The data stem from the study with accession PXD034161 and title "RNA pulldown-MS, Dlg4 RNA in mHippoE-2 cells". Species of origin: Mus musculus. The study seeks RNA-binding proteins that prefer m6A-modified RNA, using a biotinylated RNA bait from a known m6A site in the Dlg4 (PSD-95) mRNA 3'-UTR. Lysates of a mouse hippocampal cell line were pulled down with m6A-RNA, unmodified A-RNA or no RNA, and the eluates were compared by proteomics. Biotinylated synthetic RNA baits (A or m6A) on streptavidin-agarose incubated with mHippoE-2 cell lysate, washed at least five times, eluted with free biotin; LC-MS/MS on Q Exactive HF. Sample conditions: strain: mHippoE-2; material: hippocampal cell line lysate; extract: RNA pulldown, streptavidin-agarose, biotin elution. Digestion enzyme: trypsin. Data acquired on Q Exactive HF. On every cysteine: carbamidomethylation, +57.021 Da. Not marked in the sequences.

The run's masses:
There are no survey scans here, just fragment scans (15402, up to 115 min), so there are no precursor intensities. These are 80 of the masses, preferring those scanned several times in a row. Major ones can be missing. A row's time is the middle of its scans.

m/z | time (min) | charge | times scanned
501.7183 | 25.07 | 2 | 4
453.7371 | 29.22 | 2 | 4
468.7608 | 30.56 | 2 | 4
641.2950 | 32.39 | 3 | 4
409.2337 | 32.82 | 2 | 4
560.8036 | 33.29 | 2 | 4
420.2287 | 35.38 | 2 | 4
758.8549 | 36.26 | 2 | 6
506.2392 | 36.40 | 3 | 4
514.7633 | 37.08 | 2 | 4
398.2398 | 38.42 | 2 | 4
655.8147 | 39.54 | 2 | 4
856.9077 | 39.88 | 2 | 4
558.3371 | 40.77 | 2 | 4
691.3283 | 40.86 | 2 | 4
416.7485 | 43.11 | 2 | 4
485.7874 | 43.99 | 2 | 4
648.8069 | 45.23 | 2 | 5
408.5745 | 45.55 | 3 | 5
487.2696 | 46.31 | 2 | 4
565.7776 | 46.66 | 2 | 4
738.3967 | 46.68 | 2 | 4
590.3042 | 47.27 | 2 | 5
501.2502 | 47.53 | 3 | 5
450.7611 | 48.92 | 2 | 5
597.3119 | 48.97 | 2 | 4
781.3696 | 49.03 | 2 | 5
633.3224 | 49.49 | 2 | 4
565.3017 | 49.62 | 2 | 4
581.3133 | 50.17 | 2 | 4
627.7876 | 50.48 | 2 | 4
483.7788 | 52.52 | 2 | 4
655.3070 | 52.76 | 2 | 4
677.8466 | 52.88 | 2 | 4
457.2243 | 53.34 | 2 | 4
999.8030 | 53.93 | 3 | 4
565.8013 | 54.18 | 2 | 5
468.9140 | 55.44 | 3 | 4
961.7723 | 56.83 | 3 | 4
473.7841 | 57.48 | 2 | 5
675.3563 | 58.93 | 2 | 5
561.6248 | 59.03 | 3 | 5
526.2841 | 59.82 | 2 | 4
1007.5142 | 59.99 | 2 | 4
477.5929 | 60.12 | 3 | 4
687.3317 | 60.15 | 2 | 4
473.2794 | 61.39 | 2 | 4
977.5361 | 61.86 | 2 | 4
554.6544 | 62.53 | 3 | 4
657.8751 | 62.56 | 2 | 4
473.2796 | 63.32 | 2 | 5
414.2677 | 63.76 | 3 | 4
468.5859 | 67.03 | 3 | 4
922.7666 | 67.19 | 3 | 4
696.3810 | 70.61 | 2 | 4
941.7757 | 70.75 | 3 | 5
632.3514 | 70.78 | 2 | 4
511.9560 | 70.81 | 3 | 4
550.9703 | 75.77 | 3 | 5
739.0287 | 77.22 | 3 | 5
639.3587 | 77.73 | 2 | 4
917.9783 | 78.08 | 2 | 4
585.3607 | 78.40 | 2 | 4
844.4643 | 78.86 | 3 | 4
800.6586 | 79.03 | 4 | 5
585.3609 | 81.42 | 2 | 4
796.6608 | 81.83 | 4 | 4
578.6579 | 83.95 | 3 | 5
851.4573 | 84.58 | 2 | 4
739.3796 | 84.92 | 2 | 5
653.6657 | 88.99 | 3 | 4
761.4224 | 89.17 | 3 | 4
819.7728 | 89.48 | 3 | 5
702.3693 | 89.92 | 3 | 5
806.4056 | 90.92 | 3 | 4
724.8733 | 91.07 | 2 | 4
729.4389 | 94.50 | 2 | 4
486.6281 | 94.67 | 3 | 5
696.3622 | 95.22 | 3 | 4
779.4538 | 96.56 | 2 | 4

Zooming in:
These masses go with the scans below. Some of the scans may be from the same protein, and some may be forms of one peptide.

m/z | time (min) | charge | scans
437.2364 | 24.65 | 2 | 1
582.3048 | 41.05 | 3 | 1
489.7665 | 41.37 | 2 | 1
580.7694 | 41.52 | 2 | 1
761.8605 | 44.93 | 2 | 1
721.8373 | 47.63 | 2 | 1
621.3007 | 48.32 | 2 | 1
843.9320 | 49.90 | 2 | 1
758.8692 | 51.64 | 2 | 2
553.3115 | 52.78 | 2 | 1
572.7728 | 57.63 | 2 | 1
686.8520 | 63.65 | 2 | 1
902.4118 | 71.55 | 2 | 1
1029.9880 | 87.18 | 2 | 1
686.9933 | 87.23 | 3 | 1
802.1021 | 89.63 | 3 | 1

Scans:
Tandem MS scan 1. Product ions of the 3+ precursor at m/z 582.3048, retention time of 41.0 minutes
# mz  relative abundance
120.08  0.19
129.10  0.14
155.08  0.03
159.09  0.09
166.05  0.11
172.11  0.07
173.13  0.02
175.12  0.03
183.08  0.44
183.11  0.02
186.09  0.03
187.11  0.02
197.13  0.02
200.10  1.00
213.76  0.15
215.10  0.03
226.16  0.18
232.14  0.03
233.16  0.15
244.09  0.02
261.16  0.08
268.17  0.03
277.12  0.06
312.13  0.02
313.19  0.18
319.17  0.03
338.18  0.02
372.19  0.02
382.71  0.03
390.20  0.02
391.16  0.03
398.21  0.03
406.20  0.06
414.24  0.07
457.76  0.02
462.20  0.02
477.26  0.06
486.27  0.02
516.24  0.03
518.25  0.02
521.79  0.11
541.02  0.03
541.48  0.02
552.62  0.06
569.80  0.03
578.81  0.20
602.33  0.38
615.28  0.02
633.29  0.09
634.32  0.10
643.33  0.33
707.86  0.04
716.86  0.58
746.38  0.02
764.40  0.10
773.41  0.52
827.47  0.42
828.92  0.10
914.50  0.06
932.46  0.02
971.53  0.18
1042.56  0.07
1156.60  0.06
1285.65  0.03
Proposed peptide: AQLFENAGSPKPVSSGR
Estimated confidence: very high, 99%
Not ruled out: none
Annotation: 175.12 [y1+] | 232.14 [y2+] | 319.17 [y3+] | 406.20 [y4+] | 602.33 [y6+] | 827.47 [y8+] | 414.24 [y8++] | 914.50 [y9+] | 457.76 [y9++] | 971.53 [y10+] | 486.27 [y10++] | 1042.56 [y11+] | 521.79 [y11++] | 1156.60 [y12+] | 578.81 [y12++] | 1285.65 [y13+] | 643.33 [y13++] | 716.86 [y14++] | 773.41 [y15++] | 200.10 [b2+] | 313.19 [b3+] | 477.26 [y10-H2O++] | 569.80 [y12-H2O++] | 634.32 [y13-H2O++] | 707.86 [y14-H2O++] | 764.40 [y15-H2O++] | 828.92 [y16-NH3++] | 183.08 [b2-NH3+] | 172.11 [a2+] | 186.09 [NA internal] | 187.11 [VS internal] | 197.13 [PV internal] | 226.16 [PK internal] | 233.16 [LF-CO internal] | 244.09 [EN internal] | 261.16 [LF internal] | 277.12 [FE internal] | 372.19 [LFE-H2O internal] | 390.20 [LFE internal] | 391.16 [FEN internal] | 462.20 [FENA internal] | 120.08 [Imm-F]

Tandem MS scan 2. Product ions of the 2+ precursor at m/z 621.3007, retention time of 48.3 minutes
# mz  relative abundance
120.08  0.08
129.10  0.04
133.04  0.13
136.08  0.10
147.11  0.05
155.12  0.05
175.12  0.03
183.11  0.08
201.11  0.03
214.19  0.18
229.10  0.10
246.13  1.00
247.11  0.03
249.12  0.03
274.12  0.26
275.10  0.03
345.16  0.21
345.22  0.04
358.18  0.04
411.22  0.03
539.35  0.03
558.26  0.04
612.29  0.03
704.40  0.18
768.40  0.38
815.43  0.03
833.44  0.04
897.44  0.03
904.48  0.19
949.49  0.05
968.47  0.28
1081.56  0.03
Proposed peptide: CLAEPLM[+15.9949]TYK
Estimated confidence: very high, 99%
Not ruled out: none
Annotation: 147.11 [y1+] | 411.22 [y3+] | 558.26 [y4+] | 768.40 [y6+] | 897.44 [y7+] | 968.47 [y8+] | 1081.56 [y9+] | 274.12 [b2+] | 345.16 [b3+] | 129.10 [y1-H2O+] | 704.40 [y6-CH4SO+] | 833.44 [y7-CH4SO+] | 904.48 [y8-CH4SO+] | 133.04 [a1+] | 246.13 [a2+] | 612.29 [p-H2O++] | 358.18 [PLM[+15.9949] internal] | 136.08 [Imm-Y]

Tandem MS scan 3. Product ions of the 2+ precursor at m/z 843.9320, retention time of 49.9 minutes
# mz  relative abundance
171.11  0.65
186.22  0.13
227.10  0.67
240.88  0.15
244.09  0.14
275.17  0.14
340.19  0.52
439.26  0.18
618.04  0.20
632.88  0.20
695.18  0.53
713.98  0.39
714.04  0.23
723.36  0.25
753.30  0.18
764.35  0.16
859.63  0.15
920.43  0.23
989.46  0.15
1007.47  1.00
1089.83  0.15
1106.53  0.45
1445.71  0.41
Proposed peptide: VAAPEIVSGVSGESEQK
Estimated confidence: high, 90%
Not ruled out: none
Annotation: 275.17 [y2+] | 764.35 [y7+] | 920.43 [y9+] | 1007.47 [y10+] | 1106.53 [y11+] | 1445.71 [y14+] | 723.36 [y14++] | 171.11 [b2+] | 989.46 [y10-H2O+] | 227.10 [PE internal] | 340.19 [PEI internal] | 439.26 [PEIV internal]

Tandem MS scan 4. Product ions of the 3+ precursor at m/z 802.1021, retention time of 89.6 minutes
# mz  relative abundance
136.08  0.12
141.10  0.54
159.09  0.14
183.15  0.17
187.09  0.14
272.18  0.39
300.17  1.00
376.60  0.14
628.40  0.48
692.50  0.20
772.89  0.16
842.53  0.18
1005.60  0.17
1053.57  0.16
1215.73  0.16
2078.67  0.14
Proposed peptide: LWLEAM[+15.9949]DGKEPIYTLPAIISK
Estimated confidence: high, 90%
Not ruled out: none
Annotation: 628.40 [y6+] | 842.53 [y8+] | 1005.60 [y9+] | 1215.73 [y11+] | 300.17 [b2+] | 272.18 [a2+] | 136.08 [Imm-Y] | 159.09 [Imm-W]

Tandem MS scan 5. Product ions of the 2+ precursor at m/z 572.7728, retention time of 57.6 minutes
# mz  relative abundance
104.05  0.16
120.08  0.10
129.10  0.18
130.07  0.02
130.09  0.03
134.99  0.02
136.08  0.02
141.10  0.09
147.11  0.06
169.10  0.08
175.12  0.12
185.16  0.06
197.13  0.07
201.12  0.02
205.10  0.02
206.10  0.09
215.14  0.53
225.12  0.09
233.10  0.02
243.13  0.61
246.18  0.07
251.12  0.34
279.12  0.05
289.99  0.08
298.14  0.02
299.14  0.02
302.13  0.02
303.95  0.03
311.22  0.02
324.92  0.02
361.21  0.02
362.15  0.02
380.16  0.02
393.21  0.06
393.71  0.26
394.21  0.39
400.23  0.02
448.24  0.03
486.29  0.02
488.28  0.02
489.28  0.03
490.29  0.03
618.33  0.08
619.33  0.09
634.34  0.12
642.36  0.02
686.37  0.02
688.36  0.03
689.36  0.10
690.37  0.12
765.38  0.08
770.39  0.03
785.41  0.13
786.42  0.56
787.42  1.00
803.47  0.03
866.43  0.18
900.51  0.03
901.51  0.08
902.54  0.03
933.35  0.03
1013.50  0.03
Proposed peptide: MFTMSVSDVK
Estimated confidence: very high, 99%
Not ruled out: none
Annotation: 147.11 [y1+] | 246.18 [y2+] | 361.21 [y3+] | 448.24 [y4+] | 634.34 [y6+] | 765.38 [y7+] | 866.43 [y8+] | 1013.50 [y9+] | 279.12 [b2+] | 380.16 [b3+] | 129.10 [y1-H2O+] | 130.09 [y1-NH3+] | 362.15 [b3-H2O+] | 251.12 [a2+] | 104.05 [Imm-M] | 120.08 [Imm-F]

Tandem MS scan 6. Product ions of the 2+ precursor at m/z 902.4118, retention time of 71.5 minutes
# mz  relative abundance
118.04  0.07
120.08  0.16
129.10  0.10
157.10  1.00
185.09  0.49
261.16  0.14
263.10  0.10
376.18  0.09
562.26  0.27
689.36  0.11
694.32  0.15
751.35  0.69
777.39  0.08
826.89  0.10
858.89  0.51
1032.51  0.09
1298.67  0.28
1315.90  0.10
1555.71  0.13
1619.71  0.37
Proposed peptide: SPPDM[+15.9949]DIDIELWDNK
Estimated confidence: high, 90%
Not ruled out: none
Annotation: 261.16 [y2+] | 376.18 [y3+] | 562.26 [y4+] | 1032.51 [y8+] | 1619.71 [y13+] | 858.89 [y14++] | 185.09 [b2+] | 129.10 [y1-H2O+] | 826.89 [y14-CH4SO++] | 157.10 [a2+]

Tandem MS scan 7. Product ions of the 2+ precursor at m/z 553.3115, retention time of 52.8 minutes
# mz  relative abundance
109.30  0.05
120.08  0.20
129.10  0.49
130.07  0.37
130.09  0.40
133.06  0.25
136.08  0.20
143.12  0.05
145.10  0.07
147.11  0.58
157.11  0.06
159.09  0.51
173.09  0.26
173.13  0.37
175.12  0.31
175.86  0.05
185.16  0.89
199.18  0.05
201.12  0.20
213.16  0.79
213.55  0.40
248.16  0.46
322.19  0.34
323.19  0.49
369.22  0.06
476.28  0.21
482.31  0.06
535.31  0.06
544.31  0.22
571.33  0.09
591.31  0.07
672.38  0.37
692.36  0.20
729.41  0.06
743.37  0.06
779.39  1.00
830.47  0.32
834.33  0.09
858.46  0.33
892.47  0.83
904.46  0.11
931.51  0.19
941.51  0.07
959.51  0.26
Proposed peptide: RPLGFTWTK
Estimated confidence: very high, 98%
Not ruled out: none
Annotation: 147.11 [y1+] | 248.16 [y2+] | 571.33 [b5+] | 672.38 [b6+] | 858.46 [b7+] | 959.51 [b8+] | 129.10 [y1-H2O+] | 130.09 [y1-NH3+] | 830.47 [a7+] | 931.51 [a8+] | 544.31 [p-H2O++] | 120.08 [Imm-F] | 159.09 [Imm-W]

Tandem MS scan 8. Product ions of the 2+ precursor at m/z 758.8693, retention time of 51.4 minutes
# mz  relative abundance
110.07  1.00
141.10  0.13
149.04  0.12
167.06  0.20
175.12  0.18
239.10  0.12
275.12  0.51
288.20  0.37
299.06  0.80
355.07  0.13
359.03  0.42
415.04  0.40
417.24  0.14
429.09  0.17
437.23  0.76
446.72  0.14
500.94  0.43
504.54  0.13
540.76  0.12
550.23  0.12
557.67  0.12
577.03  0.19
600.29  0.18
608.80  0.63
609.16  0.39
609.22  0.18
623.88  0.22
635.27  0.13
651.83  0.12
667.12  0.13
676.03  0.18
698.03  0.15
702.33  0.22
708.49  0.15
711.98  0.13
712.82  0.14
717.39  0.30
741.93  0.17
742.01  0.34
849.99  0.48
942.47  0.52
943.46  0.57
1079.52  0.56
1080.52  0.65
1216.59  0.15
Proposed peptide: unknown

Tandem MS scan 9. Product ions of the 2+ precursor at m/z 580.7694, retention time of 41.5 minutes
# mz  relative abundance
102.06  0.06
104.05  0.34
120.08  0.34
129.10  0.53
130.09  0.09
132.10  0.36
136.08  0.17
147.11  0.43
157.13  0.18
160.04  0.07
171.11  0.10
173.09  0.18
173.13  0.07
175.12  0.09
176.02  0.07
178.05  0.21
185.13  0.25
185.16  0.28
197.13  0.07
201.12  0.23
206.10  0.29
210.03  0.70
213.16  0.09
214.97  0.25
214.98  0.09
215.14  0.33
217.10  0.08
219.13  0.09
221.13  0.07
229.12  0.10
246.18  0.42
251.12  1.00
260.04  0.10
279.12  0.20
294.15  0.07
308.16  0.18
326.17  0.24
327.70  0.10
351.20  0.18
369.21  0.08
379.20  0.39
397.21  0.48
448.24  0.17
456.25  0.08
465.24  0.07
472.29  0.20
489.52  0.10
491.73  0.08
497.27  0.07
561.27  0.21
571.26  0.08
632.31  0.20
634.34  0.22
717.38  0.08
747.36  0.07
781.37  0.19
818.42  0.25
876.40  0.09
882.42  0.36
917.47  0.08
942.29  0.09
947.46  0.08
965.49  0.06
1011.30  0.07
Compared with scan 5, this peptide measures about 15.99 Da heavier. The peaks in common include that scan's b2+, y1+, y2+, y4+ and y6+. Shifted by that mass: scan 5's y7+ to 781.37, y8+ to 882.42.
Proposed peptide: MFTM[+15.9949]SVSDVK
Estimated confidence: very high, 99%
Not ruled out: none
Annotation: 147.11 [y1+] | 246.18 [y2+] | 448.24 [y4+] | 634.34 [y6+] | 781.37 [y7+] | 882.42 [y8+] | 279.12 [b2+] | 129.10 [y1-H2O+] | 130.09 [y1-NH3+] | 717.38 [y7-CH4SO+] | 818.42 [y8-CH4SO+] | 965.49 [y9-CH4SO+] | 251.12 [a2+] | 104.05 [Imm-M] | 120.08 [Imm-F]

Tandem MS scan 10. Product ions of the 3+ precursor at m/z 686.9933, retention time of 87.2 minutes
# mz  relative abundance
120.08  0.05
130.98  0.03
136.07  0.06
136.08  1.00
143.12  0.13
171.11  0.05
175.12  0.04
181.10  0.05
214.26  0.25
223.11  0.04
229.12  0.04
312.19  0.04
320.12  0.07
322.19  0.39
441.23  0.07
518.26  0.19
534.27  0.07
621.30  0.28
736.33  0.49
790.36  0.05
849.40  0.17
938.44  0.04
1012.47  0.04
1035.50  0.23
Proposed peptide: GLPTLEFSDSYLDSPDFR
Estimated confidence: high, 90%
Not ruled out: none
Annotation: 175.12 [y1+] | 322.19 [y2+] | 534.27 [y4+] | 621.30 [y5+] | 736.33 [y6+] | 849.40 [y7+] | 1012.47 [y8+] | 171.11 [b2+] | 143.12 [a2+] | 229.12 [LD internal] | 312.19 [LPT internal] | 441.23 [PTLE internal] | 120.08 [Imm-F] | 136.08 [Imm-Y]

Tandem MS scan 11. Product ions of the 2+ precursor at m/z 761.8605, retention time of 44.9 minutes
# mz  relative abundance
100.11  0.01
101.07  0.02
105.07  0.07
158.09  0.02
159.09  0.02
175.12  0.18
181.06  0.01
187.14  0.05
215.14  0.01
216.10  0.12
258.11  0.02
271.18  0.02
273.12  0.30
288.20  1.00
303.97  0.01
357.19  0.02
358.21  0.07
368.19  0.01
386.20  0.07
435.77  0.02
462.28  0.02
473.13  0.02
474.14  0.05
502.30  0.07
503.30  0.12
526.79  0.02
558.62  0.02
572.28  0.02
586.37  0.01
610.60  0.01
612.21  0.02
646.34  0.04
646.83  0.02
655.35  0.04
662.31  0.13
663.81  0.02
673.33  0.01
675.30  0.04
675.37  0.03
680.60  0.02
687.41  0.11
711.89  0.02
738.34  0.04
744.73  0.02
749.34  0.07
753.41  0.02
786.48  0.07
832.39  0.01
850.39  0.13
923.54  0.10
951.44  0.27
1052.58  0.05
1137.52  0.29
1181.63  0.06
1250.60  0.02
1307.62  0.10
Proposed peptide: SQGLWTTSPESSSR
Estimated confidence: very high, 99%
Not ruled out: none
Annotation: 175.12 [y1+] | 662.31 [y6+] | 749.34 [y7+] | 850.39 [y8+] | 951.44 [y9+] | 1137.52 [y10+] | 1250.60 [y11+] | 1307.62 [y12+] | 216.10 [b2+] | 273.12 [b3+] | 386.20 [b4+] | 572.28 [b5+] | 673.33 [b6+] | 158.09 [y1-NH3+] | 368.19 [b4-H2O+] | 358.21 [a4+] | 357.19 [GLW internal] | 101.07 [Imm-Q] | 159.09 [Imm-W]
Probable second peptide in the scan: TLQEEHVTVAQLR, charge 2, m/z 762.41; its peaks: 215.14 [b2+] | 288.20 [y2+] | 586.37 [y5+] | 687.41 [y6+] | 738.34 [b6+] | 786.48 [y7+] | 923.54 [y8+] | 1052.58 [y9+] | 1181.63 [y10+]

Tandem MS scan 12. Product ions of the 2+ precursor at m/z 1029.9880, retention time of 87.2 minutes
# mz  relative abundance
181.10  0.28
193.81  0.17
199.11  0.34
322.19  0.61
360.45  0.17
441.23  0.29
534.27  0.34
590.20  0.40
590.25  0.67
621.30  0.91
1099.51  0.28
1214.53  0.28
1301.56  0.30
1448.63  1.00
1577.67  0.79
Same neutral mass as scan 10, in a different charge state and at about the same time. Shared peaks include that scan's y2+, y4+ and y5+.
Proposed peptide: GLPTLEFSDSYLDSPDFR
Estimated confidence: high, 90%
Not ruled out: none
Annotation: 322.19 [y2+] | 534.27 [y4+] | 621.30 [y5+] | 1099.51 [y9+] | 1214.53 [y10+] | 1301.56 [y11+] | 1448.63 [y12+] | 1577.67 [y13+] | 181.10 [PT-H2O internal] | 199.11 [PT internal] | 441.23 [PTLE internal]

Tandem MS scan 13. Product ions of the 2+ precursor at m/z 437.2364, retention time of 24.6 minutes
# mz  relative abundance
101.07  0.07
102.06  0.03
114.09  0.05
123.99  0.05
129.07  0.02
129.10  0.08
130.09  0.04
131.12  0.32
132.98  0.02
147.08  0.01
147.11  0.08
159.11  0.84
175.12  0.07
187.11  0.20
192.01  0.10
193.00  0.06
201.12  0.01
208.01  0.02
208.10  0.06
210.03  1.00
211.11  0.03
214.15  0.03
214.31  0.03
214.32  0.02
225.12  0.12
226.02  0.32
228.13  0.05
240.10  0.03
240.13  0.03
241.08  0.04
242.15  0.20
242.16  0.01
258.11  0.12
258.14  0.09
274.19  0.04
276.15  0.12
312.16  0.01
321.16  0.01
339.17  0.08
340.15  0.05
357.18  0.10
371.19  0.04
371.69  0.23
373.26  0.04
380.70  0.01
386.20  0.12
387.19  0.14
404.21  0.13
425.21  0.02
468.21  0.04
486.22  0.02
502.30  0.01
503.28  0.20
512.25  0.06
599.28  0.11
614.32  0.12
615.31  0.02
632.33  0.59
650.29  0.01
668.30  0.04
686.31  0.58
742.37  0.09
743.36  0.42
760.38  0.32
Proposed peptide: IQEVQEK
Estimated confidence: very high, 99%
Not ruled out: none
Annotation: 147.11 [y1+] | 276.15 [y2+] | 404.21 [y3+] | 503.28 [y4+] | 632.33 [y5+] | 760.38 [y6+] | 380.70 [y6++] | 242.15 [b2+] | 371.19 [b3+] | 129.10 [y1-H2O+] | 130.09 [y1-NH3+] | 258.14 [y2-H2O+] | 386.20 [y3-H2O+] | 387.19 [y3-NH3+] | 614.32 [y5-H2O+] | 742.37 [y6-H2O+] | 743.36 [y6-NH3+] | 371.69 [y6-H2O++] | 225.12 [b2-NH3+] | 214.15 [a2+] | 339.17 [QEV-H2O internal] | 357.18 [QEV internal] | 486.22 [EVQE internal] | 101.07 [Imm-Q] | 102.06 [Imm-E]

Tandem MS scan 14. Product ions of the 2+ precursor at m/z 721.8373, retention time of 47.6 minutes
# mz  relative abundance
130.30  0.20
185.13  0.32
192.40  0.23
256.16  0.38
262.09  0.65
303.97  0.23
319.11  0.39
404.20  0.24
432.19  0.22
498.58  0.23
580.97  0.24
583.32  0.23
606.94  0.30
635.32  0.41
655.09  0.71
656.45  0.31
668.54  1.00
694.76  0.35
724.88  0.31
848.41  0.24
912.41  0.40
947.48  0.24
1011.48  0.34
Proposed peptide: M[+15.9949]NGLVTGSPEM[+15.9949]FK
Estimated confidence: high, 90%
Not ruled out: none
Annotation: 912.41 [y8+] | 1011.48 [y9+] | 262.09 [b2+] | 319.11 [b3+] | 432.19 [b4+] | 848.41 [y8-CH4SO+] | 947.48 [y9-CH4SO+] | 404.20 [a4+]

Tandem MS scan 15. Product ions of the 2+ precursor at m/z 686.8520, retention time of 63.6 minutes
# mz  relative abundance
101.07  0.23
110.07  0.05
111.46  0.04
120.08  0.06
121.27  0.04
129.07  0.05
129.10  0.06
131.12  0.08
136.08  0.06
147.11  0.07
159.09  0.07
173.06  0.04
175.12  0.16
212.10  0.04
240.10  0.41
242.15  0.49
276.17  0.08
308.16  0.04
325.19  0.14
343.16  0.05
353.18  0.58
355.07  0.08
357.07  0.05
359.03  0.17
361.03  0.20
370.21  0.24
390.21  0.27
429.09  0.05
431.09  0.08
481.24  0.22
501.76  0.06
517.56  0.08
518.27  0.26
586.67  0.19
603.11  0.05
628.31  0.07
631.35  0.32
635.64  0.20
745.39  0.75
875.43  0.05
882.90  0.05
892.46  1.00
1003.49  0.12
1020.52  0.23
Proposed peptide: [-17.0265]-QQLQFNLQNTR
Estimated confidence: very high, 99%
Not ruled out: none
Annotation: 175.12 [y1+] | 276.17 [y2+] | 390.21 [y3+] | 518.27 [y4+] | 631.35 [y5+] | 745.39 [y6+] | 892.46 [y7+] | 1020.52 [y8+] | 240.10 [b2+] | 353.18 [b3+] | 481.24 [b4+] | 628.31 [b5+] | 875.43 [y7-NH3+] | 1003.49 [y8-NH3+] | 501.76 [y8-H2O++] | 212.10 [a2+] | 325.19 [a3+] | 242.15 [QL internal] | 370.21 [QLQ internal] | 101.07 [Imm-Q] | 120.08 [Imm-F]

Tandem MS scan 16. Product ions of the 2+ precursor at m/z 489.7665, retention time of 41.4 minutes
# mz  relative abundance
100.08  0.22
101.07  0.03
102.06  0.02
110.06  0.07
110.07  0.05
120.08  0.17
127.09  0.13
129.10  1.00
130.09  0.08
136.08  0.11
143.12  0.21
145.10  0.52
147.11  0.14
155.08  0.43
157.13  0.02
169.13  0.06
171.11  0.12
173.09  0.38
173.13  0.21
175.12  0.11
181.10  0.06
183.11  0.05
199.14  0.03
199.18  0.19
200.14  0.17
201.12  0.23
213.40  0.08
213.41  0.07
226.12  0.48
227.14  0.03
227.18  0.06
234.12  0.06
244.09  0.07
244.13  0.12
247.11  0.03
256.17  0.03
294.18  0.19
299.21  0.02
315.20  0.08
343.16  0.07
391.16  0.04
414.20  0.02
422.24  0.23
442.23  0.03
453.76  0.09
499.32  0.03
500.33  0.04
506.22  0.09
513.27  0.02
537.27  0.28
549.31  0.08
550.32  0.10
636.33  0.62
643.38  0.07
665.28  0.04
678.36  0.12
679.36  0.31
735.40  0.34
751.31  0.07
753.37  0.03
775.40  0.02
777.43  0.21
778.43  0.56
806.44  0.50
Proposed peptide: KDVENVFK
Estimated confidence: high, 90%
Not ruled out: none
Annotation: 147.11 [y1+] | 294.18 [y2+] | 636.33 [y5+] | 735.40 [y6+] | 244.13 [b2+] | 129.10 [y1-H2O+] | 130.09 [y1-NH3+] | 226.12 [b2-H2O+] | 315.20 [a3+] | 343.16 [VEN internal] | 442.23 [VENV internal] | 102.06 [Imm-E] | 120.08 [Imm-F]

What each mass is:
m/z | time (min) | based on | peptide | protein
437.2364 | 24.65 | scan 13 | IQEVQEK | Arhgap42 (or a close relative)
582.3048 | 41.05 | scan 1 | AQLFENAGSPKPVSSGR | Arhgap42
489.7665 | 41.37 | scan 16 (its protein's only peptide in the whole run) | KDVENVFK | Rnf213 (rests on one peptide)
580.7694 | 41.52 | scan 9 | MFTM[+15.9949]SVSDVK | Arhgap42
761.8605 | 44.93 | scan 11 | SQGLWTTSPESSSR | Arhgap42
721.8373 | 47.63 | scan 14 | M[+15.9949]NGLVTGSPEM[+15.9949]FK | Arhgap42
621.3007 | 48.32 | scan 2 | CLAEPLM[+15.9949]TYK | Arhgap42
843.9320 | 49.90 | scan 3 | VAAPEIVSGVSGESEQK | Nvl
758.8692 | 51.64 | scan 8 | unassigned | -
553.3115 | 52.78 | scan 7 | RPLGFTWTK | Arhgap42
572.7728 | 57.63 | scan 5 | MFTMSVSDVK | Arhgap42
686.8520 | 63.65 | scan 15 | [-17.0265]-QQLQFNLQNTR | Arhgap42
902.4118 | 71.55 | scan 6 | SPPDM[+15.9949]DIDIELWDNK | Arhgap42
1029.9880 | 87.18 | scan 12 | GLPTLEFSDSYLDSPDFR | Arhgap42
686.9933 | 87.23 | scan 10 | GLPTLEFSDSYLDSPDFR | Arhgap42
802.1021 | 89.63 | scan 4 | LWLEAM[+15.9949]DGKEPIYTLPAIISK | Arhgap42

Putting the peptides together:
- Scans 1, 2, 4, 5, 6, 7, 9, 10, 11, 12, 13, 14 and 15: 11 peptides of Rho GTPase-activating protein 42 (Arhgap42, B2RQE8). These scans cover residues 2-19, 151-157, 192-202, 244-252, 263-272, 277-289, 330-350, 403-417, 429-438, 642-655 and 770-786 of its 841 residues. 1 of the peptides could also come from a close relative.